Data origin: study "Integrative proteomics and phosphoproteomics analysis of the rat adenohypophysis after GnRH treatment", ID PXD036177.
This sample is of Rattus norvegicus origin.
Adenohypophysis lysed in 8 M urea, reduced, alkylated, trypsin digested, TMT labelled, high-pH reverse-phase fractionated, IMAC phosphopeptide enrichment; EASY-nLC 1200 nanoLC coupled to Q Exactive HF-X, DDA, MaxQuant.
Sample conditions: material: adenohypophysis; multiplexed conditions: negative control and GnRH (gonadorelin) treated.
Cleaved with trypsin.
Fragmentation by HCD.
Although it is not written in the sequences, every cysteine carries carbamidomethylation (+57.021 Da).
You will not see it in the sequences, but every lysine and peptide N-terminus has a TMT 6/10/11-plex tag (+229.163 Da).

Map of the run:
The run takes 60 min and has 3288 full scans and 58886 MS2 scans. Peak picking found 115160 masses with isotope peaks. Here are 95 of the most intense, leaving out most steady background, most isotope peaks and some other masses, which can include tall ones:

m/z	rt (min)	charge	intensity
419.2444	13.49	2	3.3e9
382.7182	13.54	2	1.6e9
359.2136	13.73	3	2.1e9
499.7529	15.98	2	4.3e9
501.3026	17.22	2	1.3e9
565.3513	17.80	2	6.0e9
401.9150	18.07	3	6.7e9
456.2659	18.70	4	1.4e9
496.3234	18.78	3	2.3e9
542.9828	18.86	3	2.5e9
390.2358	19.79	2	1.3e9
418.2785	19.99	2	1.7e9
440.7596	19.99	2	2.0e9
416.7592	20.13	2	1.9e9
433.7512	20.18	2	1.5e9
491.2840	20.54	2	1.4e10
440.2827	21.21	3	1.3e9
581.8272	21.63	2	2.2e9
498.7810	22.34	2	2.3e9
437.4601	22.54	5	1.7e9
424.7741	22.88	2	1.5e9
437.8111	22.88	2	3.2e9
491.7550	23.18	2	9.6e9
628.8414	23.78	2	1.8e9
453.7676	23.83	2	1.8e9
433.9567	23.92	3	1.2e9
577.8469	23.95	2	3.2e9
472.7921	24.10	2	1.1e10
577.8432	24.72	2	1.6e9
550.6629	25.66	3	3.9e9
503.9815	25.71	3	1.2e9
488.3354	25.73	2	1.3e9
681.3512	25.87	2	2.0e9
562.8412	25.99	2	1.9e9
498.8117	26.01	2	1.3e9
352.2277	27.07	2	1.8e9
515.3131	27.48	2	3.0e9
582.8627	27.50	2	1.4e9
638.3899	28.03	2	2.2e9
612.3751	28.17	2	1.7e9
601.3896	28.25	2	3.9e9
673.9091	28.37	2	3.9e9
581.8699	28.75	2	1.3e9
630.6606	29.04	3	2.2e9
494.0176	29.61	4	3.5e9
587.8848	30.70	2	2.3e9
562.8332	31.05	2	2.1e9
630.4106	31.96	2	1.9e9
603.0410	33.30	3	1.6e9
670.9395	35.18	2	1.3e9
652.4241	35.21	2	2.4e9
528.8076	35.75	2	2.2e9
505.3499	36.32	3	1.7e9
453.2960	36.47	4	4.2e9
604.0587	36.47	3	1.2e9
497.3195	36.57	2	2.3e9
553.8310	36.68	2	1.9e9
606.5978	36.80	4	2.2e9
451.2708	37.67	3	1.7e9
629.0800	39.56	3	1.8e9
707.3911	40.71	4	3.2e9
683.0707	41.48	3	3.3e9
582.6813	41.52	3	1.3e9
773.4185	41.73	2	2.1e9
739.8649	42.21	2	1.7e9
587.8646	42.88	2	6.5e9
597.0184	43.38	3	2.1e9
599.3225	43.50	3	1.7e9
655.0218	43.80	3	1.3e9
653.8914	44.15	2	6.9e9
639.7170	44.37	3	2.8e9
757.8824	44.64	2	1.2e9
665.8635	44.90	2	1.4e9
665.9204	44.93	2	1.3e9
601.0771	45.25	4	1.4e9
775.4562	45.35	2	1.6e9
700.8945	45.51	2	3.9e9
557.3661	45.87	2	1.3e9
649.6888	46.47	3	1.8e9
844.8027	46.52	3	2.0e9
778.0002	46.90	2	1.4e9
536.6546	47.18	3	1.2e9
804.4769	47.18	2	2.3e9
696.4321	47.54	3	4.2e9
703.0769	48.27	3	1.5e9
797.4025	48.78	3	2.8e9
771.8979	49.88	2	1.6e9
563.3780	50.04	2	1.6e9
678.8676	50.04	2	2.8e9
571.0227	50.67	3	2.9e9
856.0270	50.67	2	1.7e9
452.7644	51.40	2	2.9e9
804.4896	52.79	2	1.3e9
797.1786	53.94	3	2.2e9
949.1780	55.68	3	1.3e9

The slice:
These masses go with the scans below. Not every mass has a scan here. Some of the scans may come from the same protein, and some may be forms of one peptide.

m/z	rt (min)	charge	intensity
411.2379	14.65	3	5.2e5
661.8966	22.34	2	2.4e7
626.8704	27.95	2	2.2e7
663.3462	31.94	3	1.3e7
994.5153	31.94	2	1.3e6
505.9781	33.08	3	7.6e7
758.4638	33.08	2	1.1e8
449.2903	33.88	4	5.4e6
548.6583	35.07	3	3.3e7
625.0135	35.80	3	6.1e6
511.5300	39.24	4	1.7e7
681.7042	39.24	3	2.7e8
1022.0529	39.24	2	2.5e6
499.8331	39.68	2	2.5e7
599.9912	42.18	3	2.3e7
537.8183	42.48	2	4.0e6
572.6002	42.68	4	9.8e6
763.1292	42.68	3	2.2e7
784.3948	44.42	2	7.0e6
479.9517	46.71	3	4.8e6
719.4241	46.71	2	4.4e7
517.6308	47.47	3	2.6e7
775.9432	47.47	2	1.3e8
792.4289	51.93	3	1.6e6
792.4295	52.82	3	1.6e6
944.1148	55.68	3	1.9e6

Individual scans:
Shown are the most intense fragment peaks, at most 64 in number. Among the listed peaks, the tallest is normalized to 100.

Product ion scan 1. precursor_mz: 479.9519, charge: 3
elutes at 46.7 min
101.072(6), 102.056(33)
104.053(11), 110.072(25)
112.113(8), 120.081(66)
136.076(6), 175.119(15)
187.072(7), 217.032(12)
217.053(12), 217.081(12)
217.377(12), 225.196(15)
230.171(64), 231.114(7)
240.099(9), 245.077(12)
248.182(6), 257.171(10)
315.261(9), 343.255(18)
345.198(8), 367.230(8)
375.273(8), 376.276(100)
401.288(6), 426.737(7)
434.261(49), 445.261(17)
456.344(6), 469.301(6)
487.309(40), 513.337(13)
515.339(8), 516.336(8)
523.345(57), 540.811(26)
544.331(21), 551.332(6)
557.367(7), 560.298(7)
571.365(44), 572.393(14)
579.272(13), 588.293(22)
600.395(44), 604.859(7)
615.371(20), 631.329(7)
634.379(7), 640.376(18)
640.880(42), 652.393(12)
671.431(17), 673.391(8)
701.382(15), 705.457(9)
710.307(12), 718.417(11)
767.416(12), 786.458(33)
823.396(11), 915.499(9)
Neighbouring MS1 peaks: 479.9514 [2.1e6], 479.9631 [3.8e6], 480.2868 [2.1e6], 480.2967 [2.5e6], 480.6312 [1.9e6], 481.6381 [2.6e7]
Annotated peaks: 376.276 y1; 120.081 imm F; 230.171 tag ion; 523.345 y2; 600.395 b4; 487.309 b3; 786.458 b6; 102.056 imm E; 343.255 b1; 671.431 b5; 652.393 y3; 767.416 y4; 915.499 b7; 315.261 a1; 634.379 y3-H2O; 469.301 b3-H2O
Assignment: LGSLADEFK
Probability: 99%
Source protein: X-ray repair cross-complementing protein 6 (G22p1, Q8VIB1)

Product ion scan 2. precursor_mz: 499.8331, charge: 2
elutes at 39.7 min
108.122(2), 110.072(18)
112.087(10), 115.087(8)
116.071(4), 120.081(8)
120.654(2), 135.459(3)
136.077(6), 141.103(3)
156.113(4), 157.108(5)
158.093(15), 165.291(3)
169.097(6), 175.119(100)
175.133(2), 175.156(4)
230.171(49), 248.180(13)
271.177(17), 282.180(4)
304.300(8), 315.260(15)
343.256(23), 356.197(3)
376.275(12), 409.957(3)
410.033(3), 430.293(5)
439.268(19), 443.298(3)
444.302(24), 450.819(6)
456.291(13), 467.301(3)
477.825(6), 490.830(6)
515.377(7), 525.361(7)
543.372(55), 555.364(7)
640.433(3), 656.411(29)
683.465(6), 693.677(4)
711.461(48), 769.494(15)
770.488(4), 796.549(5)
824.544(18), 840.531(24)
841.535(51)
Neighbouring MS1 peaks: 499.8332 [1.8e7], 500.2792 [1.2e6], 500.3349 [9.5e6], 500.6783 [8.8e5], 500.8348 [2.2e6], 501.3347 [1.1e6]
Annotated peaks: 175.119 y1; 543.372 b3; 230.171 tag ion; 711.461 b5; 656.411 y6; 444.302 b2; 343.256 b1; 439.268 y4-NH3; 824.544 b6; 271.177 y2-NH3; 158.093 y1-NH3; 315.260 a1; 456.291 y4; 112.087 imm R-NH3; 515.377 a3; 525.361 b3-H2O; 555.364 y5; 683.465 a5; 169.097 internal PA; 490.830 precursor-H2O 2+; 157.108 y1-H2O; 796.549 a6; 282.180 internal PAL; 640.433 b4; 141.103 internal PA-CO
Assignment: LTVPALR
Probability: 98%
Source protein: X-ray repair cross-complementing protein 6 (G22p1, Q8VIB1)

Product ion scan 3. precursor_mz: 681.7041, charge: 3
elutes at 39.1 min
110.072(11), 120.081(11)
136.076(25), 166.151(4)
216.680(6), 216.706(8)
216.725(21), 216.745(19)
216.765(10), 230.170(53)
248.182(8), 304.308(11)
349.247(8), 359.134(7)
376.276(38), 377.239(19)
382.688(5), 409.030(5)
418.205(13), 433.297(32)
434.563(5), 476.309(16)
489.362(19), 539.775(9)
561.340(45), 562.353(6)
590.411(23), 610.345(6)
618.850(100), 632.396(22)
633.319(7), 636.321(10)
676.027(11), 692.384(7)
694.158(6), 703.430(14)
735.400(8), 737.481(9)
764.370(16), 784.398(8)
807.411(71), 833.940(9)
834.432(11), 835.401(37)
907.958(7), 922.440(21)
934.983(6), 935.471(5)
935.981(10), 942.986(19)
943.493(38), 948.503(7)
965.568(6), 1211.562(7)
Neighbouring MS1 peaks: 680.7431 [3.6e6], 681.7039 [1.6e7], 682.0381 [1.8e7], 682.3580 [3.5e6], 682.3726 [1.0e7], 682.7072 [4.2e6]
Annotated peaks: 618.850 y8 2+; 807.411 b5; 230.170 tag ion; 561.340 y7 2+; 376.276 y1; 590.411 y3; 922.440 b6; 377.239 b1; 489.362 y2; 476.309 b2; 120.081 imm F; 676.027 precursor-NH3 3+; 833.940 y12 2+; 737.481 y4; 539.775 b7 2+; 784.398 y11 2+; 349.247 a1; 692.384 b4; 965.568 y6; 610.345 y8-NH3 2+
Assignment: FVSEDDRNNFTLK
Probability: 99%
Source protein: Heat shock 70 kDa protein 4 (Hspa4, O88600)

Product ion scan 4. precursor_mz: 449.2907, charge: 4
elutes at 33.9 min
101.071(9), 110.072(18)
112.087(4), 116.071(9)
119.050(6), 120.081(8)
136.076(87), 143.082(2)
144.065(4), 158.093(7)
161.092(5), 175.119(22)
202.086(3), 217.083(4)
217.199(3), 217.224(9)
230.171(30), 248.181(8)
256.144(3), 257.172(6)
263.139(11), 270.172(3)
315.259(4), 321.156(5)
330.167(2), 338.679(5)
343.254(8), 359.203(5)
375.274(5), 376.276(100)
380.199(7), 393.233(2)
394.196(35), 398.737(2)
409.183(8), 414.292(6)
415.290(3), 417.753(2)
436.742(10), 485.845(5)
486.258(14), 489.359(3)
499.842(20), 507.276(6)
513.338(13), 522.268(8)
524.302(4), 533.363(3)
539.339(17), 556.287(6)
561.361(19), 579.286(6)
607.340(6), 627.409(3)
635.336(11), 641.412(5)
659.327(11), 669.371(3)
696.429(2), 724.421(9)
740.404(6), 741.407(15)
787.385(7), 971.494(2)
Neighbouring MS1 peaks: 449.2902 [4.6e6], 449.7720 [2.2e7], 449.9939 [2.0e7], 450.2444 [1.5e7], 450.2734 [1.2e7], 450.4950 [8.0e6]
Annotated peaks: 376.276 y1; 230.171 tag ion; 499.842 b6 2+; 110.072 imm H; 513.338 y2; 343.254 b1; 257.172 y2 2+; 641.412 b5; 315.259 a1; 398.737 y4 2+
Assignment: IIGAGKPWHK
Probability: 99%
Source protein: Cysteine and glycine-rich protein 2 (Csrp2, Q62908)

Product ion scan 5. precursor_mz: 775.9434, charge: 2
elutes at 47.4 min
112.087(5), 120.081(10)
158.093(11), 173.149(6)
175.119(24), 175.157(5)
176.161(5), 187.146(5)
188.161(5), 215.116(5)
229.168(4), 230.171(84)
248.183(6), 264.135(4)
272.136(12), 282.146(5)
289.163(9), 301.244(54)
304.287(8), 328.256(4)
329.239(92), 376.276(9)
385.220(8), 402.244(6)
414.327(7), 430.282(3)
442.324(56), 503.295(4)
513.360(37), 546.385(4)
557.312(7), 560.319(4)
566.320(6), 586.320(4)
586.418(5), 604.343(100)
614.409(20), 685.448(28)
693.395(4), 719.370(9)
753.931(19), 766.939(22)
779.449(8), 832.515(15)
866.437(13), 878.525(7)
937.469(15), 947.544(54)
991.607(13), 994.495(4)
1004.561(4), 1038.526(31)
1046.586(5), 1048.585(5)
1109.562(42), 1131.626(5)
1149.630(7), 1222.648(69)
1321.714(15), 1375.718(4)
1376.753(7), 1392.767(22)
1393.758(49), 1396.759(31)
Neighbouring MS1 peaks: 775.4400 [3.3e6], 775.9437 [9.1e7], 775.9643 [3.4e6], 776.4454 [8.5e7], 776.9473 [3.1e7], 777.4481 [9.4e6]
Annotated peaks: 604.343 y6; 329.239 b1; 230.171 tag ion; 1222.648 y12; 442.324 b2; 301.244 a1; 947.544 b7; 1109.562 y11; 513.360 b3; 1038.526 y10; 685.448 b5; 175.119 y1; 766.939 precursor-H2O 2+; 614.409 b4; 832.515 b6; 937.469 y9; 866.437 y8; 272.136 y3-NH3; 158.093 y1-NH3; 120.081 imm F; 289.163 y3; 719.370 y7; 385.220 y4-NH3; 1149.630 b9; 414.327 a2; 1376.753 b12; 402.244 y4; 112.087 imm R-NH3; 1131.626 b9-H2O; 215.116 y2-NH3; 1048.585 b8; 586.418 a4; 503.295 y5
Assignment: VLATAFDTTLGGR
Probability: 99%
Source protein: Heat shock 70 kDa protein 4 (Hspa4, O88600)

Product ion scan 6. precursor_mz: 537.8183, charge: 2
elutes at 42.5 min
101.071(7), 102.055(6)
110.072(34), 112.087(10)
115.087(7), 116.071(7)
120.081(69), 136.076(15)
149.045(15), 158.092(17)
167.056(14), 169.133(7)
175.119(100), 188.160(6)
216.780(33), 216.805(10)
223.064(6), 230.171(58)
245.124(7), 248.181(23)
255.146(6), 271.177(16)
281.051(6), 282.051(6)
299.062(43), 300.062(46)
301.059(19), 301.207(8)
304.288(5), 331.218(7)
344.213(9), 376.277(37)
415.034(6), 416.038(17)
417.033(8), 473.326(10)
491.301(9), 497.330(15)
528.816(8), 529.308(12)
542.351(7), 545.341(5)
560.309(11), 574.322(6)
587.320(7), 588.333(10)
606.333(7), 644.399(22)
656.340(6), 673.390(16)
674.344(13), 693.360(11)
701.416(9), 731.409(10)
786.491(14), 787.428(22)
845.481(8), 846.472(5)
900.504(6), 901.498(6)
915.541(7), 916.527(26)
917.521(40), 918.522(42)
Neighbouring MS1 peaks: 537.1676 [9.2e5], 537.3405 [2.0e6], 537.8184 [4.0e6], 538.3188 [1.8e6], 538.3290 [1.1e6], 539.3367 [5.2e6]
Annotated peaks: 175.119 y1; 230.171 tag ion; 787.428 b5; 158.092 y1-NH3; 271.177 y2-NH3; 674.344 b4; 529.308 precursor-NH3 2+; 112.087 imm R-NH3; 731.409 y6; 344.213 b1; 528.816 precursor-H2O 2+; 587.320 b3; 900.504 b6; 656.340 b4-H2O; 545.341 y5
Assignment: NWGSLLR
Probability: 99%
Source protein: Microprocessor complex subunit DGCR8 (Dgcr8, A6JSH6)

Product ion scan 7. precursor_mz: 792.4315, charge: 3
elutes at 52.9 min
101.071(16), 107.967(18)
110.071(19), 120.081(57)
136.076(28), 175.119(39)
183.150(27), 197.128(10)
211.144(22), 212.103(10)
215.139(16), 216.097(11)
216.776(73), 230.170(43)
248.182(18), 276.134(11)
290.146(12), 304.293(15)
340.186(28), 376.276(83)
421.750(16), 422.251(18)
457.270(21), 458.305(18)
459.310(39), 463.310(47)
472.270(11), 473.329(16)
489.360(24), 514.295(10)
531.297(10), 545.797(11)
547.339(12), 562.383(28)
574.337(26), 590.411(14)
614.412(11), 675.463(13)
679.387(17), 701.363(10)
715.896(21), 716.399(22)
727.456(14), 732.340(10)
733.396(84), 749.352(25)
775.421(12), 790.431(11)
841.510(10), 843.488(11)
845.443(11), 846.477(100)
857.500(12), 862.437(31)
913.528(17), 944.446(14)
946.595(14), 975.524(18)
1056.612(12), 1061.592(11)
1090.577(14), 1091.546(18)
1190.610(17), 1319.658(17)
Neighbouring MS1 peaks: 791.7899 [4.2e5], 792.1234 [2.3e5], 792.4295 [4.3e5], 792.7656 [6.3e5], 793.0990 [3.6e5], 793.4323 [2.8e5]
Annotated peaks: 846.477 b6; 733.396 b5; 230.170 tag ion; 175.119 y1; 862.437 y6; 340.186 internal PIE; 749.352 y5; 975.524 y7; 1190.610 y9; 1319.658 y10; 101.071 imm Q; 1056.612 b8; 290.146 y2; 531.297 y4; 732.340 y5-NH3
Assignment: TSTVDLPIESQLLW[Dioxidation]QLDR
Probability: 90%
Source protein: Heat shock 70 kDa protein 4 (Hspa4, O88600)

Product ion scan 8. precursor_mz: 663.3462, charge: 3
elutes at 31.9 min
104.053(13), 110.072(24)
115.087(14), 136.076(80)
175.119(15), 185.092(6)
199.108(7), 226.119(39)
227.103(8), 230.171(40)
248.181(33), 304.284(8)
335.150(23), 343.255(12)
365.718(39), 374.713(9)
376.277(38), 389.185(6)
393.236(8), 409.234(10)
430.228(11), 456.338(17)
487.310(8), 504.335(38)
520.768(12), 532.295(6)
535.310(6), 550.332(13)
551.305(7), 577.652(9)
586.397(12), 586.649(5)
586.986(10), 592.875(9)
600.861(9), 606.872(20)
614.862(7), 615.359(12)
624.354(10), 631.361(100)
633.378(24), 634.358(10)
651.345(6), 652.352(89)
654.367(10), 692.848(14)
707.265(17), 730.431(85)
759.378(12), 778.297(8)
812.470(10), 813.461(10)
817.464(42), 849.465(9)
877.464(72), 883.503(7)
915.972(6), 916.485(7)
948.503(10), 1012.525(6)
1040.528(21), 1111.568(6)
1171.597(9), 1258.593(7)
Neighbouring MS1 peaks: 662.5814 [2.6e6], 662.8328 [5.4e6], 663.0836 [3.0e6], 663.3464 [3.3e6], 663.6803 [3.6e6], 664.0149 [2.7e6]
Annotated peaks: 652.352 b4; 730.431 y4; 136.076 imm Y; 877.464 b6; 817.464 y5; 230.171 tag ion; 365.718 y4 2+; 226.119 internal PQ; 504.335 y2; 376.277 y1; 633.378 y3; 1040.528 b7; 104.053 imm M; 409.234 y5 2+; 948.503 y6; 624.354 a4; 849.465 a6; 393.236 b1; 227.103 internal PE; 487.310 y2-NH3; 199.108 internal TP; 551.305 b3; 1258.593 b9; 1111.568 y7; 389.185 internal PQY; 185.092 internal SP
Assignment: YTGTPQYMSPEQK
Probability: 99%
Source protein: Interferon-induced, double-stranded RNA-activated protein kinase (Eif2ak2, Q63184)

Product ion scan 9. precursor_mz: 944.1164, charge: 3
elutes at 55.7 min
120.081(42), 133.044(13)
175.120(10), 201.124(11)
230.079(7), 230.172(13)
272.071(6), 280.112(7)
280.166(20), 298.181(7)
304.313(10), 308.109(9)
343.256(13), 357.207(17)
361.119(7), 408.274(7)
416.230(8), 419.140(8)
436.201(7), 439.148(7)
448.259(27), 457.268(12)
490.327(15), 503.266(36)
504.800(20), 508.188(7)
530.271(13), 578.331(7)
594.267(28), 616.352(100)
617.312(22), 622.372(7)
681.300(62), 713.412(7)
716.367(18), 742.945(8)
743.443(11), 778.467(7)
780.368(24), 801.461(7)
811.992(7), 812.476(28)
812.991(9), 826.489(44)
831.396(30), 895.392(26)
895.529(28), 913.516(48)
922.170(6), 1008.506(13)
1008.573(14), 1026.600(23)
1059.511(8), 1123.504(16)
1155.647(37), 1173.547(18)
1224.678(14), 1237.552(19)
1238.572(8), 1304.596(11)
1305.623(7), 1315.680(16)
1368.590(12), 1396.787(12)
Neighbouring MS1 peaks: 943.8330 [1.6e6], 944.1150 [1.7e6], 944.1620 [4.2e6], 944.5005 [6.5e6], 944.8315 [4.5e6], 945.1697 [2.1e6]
Annotated peaks: 616.352 b4; 681.300 y6; 913.516 b7; 826.489 b6; 120.081 imm F; 1155.647 b9; 503.266 b3; 831.396 y8-CH4SO; 594.267 y5; 895.392 y8; 780.368 y7; 1026.600 b8; 1237.552 y11; 1173.547 y11-CH4SO; 716.367 y7-CH4SO; 1123.504 y10; 1315.680 b10; 230.172 tag ion; 530.271 y5-CH4SO; 133.044 imm C(cam); 1368.590 y12; 1304.596 y12-CH4SO; 201.124 internal LS; 175.120 y1; 308.109 internal CF; 1059.511 y10-CH4SO; 439.148 internal CFM; 361.119 internal MND; 436.201 y3; 508.188 internal FMND; 713.412 b5; 230.079 internal ND; 280.112 internal CF-CO
Assignment: ASDLPLSIECFMNDIDVSGTM[Oxidation]NR
Probability: 99%
Source protein: Heat shock 70 kDa protein 4 (Hspa4, O88600)

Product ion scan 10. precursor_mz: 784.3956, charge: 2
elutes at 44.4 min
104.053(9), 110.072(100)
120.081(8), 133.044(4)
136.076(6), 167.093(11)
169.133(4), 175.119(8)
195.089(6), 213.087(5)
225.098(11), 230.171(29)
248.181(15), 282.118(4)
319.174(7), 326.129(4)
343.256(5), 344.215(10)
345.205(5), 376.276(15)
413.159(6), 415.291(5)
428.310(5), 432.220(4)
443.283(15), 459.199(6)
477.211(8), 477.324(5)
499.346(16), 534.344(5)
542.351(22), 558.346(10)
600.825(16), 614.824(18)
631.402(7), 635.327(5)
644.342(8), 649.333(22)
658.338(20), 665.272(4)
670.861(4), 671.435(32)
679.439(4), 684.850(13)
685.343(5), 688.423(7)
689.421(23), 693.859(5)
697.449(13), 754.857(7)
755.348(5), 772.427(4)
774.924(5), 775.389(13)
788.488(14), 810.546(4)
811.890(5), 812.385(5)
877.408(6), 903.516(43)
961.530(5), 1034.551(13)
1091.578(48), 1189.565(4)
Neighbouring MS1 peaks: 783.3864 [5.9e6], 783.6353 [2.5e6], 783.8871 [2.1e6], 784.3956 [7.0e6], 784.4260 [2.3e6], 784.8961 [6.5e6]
Annotated peaks: 110.072 imm H; 1091.578 b8; 903.516 b6; 230.171 tag ion; 689.421 b4; 649.333 b10-H2O 2+; 542.351 b3; 658.338 b10 2+; 614.824 b9 2+; 443.283 b2; 788.488 b5; 684.850 b11-H2O 2+; 1034.551 b7; 775.389 precursor-H2O 2+; 167.093 internal GH-CO; 225.098 internal HS; 344.215 b1; 104.053 imm M; 477.211 y4; 120.081 imm F; 136.076 imm Y; 195.089 internal GH; 413.159 internal MGHS; 459.199 y4-H2O; 685.343 b11-NH3 2+; 415.291 a2; 693.859 b11 2+; 665.272 y6; 282.118 internal GHS; 326.129 internal MGH
Assignment: NVVFVDMGHSAY
Probability: 99%
Source protein: Heat shock 70 kDa protein 4 (Hspa4, O88600)

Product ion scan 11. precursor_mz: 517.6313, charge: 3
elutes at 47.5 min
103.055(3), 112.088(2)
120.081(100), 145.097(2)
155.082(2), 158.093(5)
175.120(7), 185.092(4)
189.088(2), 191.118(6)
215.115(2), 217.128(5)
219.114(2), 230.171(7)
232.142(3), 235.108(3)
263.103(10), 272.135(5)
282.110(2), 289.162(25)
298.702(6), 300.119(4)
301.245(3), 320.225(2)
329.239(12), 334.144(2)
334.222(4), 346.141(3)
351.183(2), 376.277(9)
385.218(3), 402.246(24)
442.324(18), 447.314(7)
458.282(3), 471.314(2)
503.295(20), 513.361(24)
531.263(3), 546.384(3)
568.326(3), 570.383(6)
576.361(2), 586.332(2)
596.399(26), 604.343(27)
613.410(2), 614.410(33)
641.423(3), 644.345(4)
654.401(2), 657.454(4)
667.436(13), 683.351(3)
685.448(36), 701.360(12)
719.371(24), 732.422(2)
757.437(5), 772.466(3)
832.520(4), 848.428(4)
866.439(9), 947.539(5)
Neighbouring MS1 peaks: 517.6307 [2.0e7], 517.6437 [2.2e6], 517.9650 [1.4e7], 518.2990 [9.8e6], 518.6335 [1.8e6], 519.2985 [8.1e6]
The same neutral mass as scan 5, in a different charge state and at about the same time. The peaks in common include scan 5's b7, y1, y3, y4, y5, y6, y7 and y8.
Annotated peaks: 120.081 imm F; 685.448 b5; 614.410 b4; 604.343 y6; 596.399 b4-H2O; 289.162 y3; 402.246 y4; 719.371 y7; 513.361 b3; 503.295 y5; 442.324 b2; 667.436 b5-H2O; 701.360 y7-H2O; 329.239 b1; 263.103 internal FD; 866.439 y8; 230.171 tag ion; 175.120 y1; 191.118 internal AF-CO; 947.539 b7; 158.093 y1-NH3; 272.135 y3-NH3; 848.428 y8-H2O; 657.454 a5; 832.520 b6; 385.218 y4-NH3; 235.108 internal FD-CO; 301.245 a1; 232.142 y2; 219.114 internal AF; 112.088 imm R-NH3; 334.144 internal AFD; 215.115 y2-NH3; 351.183 y7-H2O 2+; 586.332 y6-H2O
Assignment: VLATAFDTTLGGR
Probability: 99%
Source protein: Heat shock 70 kDa protein 4 (Hspa4, O88600)

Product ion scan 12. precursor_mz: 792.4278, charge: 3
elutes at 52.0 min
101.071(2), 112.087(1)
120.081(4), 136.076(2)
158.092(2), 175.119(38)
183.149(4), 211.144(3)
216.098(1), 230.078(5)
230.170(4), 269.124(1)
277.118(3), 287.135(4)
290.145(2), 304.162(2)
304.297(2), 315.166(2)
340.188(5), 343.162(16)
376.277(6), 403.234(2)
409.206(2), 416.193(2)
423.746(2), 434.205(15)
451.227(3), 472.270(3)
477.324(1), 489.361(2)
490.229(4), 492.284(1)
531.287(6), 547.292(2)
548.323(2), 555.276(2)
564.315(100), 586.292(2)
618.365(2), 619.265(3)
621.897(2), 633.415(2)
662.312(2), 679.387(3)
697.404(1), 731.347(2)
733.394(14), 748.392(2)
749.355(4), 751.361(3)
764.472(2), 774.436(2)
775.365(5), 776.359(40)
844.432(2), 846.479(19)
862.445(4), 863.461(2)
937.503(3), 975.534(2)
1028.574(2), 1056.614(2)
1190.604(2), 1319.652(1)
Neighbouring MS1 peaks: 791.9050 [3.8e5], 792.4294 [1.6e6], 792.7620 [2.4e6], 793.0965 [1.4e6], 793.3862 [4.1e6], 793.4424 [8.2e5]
Same precursor as scan 7. Shared peaks include that scan's y1, y2, y4, y5, y6, y7, y9 and y10.
Annotated peaks: 175.119 y1; 846.479 b6; 733.394 b5; 531.287 y4; 340.188 internal PIE; 749.355 y5; 862.445 y6; 230.170 tag ion; 975.534 y7; 1190.604 y9; 1056.614 b8; 158.092 y1-NH3; 731.347 y5-H2O; 290.145 y2; 403.234 y3; 101.071 imm Q; 555.276 internal PIESQ; 844.432 y6-H2O; 618.365 b4; 1319.652 y10; 112.087 imm R-NH3
Assignment: TSTVDLPIESQLLW[Dioxidation]QLDR
Probability: 90%
Source protein: Heat shock 70 kDa protein 4 (Hspa4, O88600)

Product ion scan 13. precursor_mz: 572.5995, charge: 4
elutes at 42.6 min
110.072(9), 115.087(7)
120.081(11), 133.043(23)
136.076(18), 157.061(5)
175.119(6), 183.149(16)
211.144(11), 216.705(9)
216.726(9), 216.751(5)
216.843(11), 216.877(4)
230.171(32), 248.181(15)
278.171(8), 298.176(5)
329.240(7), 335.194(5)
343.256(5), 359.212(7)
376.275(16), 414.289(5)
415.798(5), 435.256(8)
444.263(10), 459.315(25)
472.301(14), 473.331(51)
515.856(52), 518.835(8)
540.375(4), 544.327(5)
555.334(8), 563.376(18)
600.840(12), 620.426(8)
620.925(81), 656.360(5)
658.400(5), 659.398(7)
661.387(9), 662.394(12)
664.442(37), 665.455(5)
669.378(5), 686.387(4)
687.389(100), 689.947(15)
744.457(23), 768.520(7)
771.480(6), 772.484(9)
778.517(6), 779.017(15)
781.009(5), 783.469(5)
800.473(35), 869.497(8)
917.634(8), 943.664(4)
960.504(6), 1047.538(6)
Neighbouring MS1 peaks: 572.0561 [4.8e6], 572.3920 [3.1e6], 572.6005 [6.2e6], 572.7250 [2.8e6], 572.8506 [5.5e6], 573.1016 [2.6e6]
Annotated peaks: 687.389 b4; 620.925 y7 2+; 515.856 y5 2+; 473.331 y2; 664.442 y8 2+; 800.473 b5; 230.171 tag ion; 459.315 y4 2+; 744.457 y9 2+; 133.043 imm C(cam); 376.275 y1; 183.149 internal PI-CO; 472.301 b2; 211.144 internal PI; 772.484 a5; 555.334 b3-H2O; 359.212 b1; 768.520 internal PIISK; 659.398 a4; 960.504 b6; 1047.538 b7; 414.289 y7 3+; 415.798 y3 2+; 669.378 b4-H2O; 298.176 internal SPI
Assignment: ELTNICSPIISKPK
Probability: 99%
Source protein: Heat shock 70 kDa protein 4 (Hspa4, O88600)

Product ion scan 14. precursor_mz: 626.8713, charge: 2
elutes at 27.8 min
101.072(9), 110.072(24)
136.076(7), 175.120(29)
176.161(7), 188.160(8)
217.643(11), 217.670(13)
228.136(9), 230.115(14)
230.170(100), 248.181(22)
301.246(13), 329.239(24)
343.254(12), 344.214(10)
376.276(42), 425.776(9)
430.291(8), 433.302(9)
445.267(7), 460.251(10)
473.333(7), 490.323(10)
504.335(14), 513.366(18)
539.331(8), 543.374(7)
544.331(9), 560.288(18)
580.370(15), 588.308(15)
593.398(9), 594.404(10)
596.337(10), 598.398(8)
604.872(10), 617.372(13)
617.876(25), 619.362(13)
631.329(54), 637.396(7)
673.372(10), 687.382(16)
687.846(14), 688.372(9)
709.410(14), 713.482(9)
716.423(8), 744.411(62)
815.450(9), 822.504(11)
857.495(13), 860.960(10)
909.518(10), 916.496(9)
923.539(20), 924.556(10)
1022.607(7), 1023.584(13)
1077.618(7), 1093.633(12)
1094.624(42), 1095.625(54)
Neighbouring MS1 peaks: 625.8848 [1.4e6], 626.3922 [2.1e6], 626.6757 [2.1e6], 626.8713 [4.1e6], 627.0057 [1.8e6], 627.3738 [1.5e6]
Annotated peaks: 230.170 tag ion; 376.276 y1; 580.370 y3; 709.410 y4; 909.518 y6; 673.372 b4; 344.214 b1; 544.331 b3; 445.267 b2
Assignment: NTVQ[Deamidated]GFK
Probability: 60%
Source protein: Heat shock 70 kDa protein 4 (Hspa4, O88600), if the peptide is right

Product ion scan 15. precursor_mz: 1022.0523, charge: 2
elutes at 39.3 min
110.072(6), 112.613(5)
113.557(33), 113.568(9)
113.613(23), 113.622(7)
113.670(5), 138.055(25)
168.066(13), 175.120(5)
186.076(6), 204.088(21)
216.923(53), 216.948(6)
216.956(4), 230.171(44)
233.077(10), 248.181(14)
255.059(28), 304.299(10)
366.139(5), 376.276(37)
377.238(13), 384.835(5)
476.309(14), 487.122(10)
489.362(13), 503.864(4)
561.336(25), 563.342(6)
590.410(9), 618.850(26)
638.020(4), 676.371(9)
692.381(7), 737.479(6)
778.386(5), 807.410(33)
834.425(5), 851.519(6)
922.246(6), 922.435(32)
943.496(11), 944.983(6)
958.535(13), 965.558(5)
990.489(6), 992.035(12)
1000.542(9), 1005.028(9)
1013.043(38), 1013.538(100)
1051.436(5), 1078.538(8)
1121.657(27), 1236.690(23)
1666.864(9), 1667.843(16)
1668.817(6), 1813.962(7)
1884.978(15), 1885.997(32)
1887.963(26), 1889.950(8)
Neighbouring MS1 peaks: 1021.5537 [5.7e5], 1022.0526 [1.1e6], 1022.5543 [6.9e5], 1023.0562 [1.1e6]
Same neutral mass as scan 3, at another charge and at about the same time. Shared peaks include that scan's b6, y1, y2, y3, y4, y6, y7 2+ and y8 2+.
Annotated peaks: 1013.538 precursor-NH3 2+; 230.171 tag ion; 1013.043 precursor-H2O 2+; 376.276 y1; 807.410 b5; 922.435 b6; 1121.657 y7; 618.850 y8 2+; 561.336 y7 2+; 1236.690 y8; 1667.843 b12; 476.309 b2; 489.362 y2; 377.238 b1; 1666.864 y12; 676.371 y9 2+; 590.410 y3; 1078.538 b7; 692.381 b4; 737.479 y4; 851.519 y5; 563.342 b3; 834.425 b12 2+; 965.558 y6
Assignment: FVSEDDRNNFTLK
Probability: 99%
Source protein: Heat shock 70 kDa protein 4 (Hspa4, O88600)

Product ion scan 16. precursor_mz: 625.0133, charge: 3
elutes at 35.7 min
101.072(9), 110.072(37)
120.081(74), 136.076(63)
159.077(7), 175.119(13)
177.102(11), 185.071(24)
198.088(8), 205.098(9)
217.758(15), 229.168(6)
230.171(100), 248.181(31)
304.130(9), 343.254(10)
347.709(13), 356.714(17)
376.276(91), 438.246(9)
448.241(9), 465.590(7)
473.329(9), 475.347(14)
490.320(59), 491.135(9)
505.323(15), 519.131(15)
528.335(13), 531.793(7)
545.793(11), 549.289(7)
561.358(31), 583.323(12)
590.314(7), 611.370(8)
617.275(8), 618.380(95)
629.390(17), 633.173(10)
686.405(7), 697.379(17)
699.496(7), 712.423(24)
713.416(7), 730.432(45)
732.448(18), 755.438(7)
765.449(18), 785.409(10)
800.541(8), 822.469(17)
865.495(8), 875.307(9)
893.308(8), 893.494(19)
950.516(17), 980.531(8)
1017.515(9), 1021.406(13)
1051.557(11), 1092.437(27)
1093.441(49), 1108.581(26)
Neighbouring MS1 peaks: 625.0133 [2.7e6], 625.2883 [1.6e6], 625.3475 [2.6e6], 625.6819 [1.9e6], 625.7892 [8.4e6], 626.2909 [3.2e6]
Annotated peaks: 230.171 tag ion; 618.380 y4; 376.276 y1; 120.081 imm F; 136.076 imm Y; 490.320 y2; 730.432 b5; 561.358 y3; 1108.581 b9; 712.423 b5-H2O; 893.494 b6; 765.449 y5; 822.469 y6; 629.390 b4; 950.516 b7; 528.335 b3; 177.102 internal GF-CO; 1051.557 b8; 343.254 b1; 205.098 internal GF; 101.072 imm Q; 611.370 b4-H2O; 865.495 a6; 980.531 y8; 159.077 internal GT
Assignment: IGQTTYGTGFGANK
Probability: 99%
Source protein: Interferon-induced, double-stranded RNA-activated protein kinase (Eif2ak2, Q63184)

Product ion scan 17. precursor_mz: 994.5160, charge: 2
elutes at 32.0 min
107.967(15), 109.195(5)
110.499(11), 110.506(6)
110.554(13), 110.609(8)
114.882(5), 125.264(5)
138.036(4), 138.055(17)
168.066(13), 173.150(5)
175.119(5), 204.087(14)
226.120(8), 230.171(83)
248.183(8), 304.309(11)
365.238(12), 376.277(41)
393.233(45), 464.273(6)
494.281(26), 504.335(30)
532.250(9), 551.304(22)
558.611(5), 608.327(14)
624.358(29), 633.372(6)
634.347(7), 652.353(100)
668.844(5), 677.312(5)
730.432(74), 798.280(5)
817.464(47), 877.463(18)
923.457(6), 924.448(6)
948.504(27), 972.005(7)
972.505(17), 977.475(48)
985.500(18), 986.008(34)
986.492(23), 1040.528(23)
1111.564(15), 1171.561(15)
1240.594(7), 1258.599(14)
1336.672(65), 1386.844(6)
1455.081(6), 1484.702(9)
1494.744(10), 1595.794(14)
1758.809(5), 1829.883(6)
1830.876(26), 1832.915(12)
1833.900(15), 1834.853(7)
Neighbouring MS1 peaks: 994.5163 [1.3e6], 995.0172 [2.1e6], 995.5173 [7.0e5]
The same neutral mass as scan 8, at another charge and at about the same time. Shared peaks include scan 8's b9, y1, y2, y3, y4, y5, y6 and y7.
Annotated peaks: 652.353 b4; 230.171 tag ion; 730.432 y4; 1336.672 y9; 817.464 y5; 393.233 b1; 376.277 y1; 986.008 precursor-NH3 2+; 504.335 y2; 624.358 a4; 948.504 y6; 494.281 b2; 1040.528 b7; 551.304 b3; 985.500 precursor-H2O 2+; 877.463 b6; 1171.561 b8; 1111.564 y7; 1258.599 b9; 1595.794 y12; 365.238 a1; 1494.744 y11; 1484.702 b11; 226.120 internal PQ; 1240.594 b9-H2O; 634.347 b4-H2O; 633.372 y3; 668.844 y9 2+
Assignment: YTGTPQYMSPEQK
Probability: 99%
Source protein: Interferon-induced, double-stranded RNA-activated protein kinase (Eif2ak2, Q63184)

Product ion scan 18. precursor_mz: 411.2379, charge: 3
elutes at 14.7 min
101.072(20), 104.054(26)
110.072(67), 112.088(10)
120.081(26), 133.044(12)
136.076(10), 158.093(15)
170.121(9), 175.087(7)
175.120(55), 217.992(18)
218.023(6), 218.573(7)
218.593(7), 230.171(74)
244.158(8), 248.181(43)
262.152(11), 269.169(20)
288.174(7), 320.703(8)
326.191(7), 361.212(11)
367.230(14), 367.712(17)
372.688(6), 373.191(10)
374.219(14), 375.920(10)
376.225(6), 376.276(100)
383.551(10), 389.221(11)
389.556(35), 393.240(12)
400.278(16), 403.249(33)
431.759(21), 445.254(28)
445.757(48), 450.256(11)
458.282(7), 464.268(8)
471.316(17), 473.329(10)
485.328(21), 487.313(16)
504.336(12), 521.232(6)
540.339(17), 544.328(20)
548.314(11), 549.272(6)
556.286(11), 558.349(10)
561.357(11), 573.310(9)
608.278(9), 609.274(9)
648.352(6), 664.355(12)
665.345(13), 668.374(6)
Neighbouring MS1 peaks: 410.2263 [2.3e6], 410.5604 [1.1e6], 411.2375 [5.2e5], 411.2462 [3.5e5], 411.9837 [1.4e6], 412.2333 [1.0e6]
Annotated peaks: 230.171 tag ion; 175.120 y1; 445.254 y4; 101.072 imm Q; 471.316 b3; 540.339 b4-H2O; 400.278 b2; 158.093 y1-NH3; 374.219 y3; 556.286 y5-NH3; 558.349 b4; 112.088 imm R-NH3; 573.310 y5; 372.688 y7-NH3 2+
Assignment: IGASTQAAQR
Probability: 99%
Source protein: Carboxylesterase 1D (Ces1d, P16303)

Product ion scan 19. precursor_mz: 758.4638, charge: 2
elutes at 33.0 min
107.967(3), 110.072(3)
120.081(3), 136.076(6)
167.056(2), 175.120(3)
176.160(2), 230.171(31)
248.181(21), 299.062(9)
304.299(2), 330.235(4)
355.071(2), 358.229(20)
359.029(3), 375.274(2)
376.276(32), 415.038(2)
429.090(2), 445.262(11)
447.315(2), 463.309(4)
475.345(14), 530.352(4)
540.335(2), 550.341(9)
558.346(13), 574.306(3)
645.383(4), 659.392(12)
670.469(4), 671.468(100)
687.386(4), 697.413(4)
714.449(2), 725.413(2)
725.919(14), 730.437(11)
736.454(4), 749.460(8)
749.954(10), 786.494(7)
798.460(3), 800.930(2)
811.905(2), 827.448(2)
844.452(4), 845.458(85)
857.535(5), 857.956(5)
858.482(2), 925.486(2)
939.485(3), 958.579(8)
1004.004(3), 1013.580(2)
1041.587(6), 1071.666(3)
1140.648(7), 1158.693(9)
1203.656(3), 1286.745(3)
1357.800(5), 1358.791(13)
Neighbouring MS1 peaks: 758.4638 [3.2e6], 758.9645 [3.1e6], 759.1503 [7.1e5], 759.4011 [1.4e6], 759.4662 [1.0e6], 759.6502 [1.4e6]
Annotated peaks: 671.468 y4; 845.458 b6; 376.276 y1; 230.171 tag ion; 358.229 b1; 475.345 y2; 558.346 b3; 659.392 b4; 730.437 b5; 445.262 b2; 749.954 precursor-NH3 2+; 1158.693 y9; 958.579 y7; 749.460 precursor-H2O 2+; 1140.648 b9; 786.494 y5; 1041.587 b8; 857.535 y6; 330.235 a1; 530.352 a3; 1071.666 y8; 827.448 b6-H2O; 1013.580 a8; 925.486 b7-NH3; 540.335 b3-H2O
Assignment: QSLTADPVVK
Probability: 99%
Source protein: Heat shock 70 kDa protein 4 (Hspa4, O88600)

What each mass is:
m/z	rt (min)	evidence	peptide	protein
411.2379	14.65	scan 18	IGASTQAAQR	Ces1d
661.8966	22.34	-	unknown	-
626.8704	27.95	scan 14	NTVQ[Deamidated]GFK (uncertain)	Hspa4, if the peptide is right
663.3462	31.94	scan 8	YTGTPQYMSPEQK	Eif2ak2
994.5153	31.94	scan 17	YTGTPQYMSPEQK	Eif2ak2
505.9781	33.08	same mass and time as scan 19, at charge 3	QSLTADPVVK	Hspa4
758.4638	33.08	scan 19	QSLTADPVVK	Hspa4
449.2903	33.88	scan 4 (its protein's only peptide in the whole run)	IIGAGKPWHK	Csrp2 (rests on one peptide)
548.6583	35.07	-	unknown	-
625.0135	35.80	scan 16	IGQTTYGTGFGANK	Eif2ak2
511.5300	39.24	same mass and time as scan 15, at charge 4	FVSEDDRNNFTLK	Hspa4
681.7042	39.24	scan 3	FVSEDDRNNFTLK	Hspa4
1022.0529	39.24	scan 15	FVSEDDRNNFTLK	Hspa4
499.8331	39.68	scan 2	LTVPALR	G22p1
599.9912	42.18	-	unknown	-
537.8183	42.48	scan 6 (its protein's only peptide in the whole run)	NWGSLLR	Dgcr8 (rests on one peptide)
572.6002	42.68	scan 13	ELTNICSPIISKPK	Hspa4
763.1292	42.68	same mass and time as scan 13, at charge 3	ELTNICSPIISKPK	Hspa4
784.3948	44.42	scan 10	NVVFVDMGHSAY	Hspa4
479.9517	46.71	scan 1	LGSLADEFK	G22p1
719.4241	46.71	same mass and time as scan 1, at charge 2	LGSLADEFK	G22p1
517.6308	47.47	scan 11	VLATAFDTTLGGR	Hspa4
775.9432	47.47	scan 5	VLATAFDTTLGGR	Hspa4
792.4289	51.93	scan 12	TSTVDLPIESQLLW[Dioxidation]QLDR	Hspa4
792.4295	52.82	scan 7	TSTVDLPIESQLLW[Dioxidation]QLDR	Hspa4
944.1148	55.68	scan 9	ASDLPLSIECFMNDIDVSGTM[Oxidation]NR	Hspa4

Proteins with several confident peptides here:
- Scans 1 and 2: 2 peptides of X-ray repair cross-complementing protein 6 (G22p1, Q8VIB1). These scans cover residues 516-524 and 574-580 of its 609 residues.
- Scans 3, 5, 7, 9, 10, 11, 12, 13, 15 and 19: 7 peptides of Heat shock 70 kDa protein 4 (Hspa4, O88600). These scans cover residues 197-208, 222-234, 281-303, 574-591, 639-651, 755-764 and 774-787 of its 840 residues. Scan 14 may belong here too.
- Scans 8, 16 and 17: 2 peptides of Interferon-induced, double-stranded RNA-activated protein kinase (Eif2ak2, Q63184). These scans cover residues 132-145 and 408-420 of its 513 residues.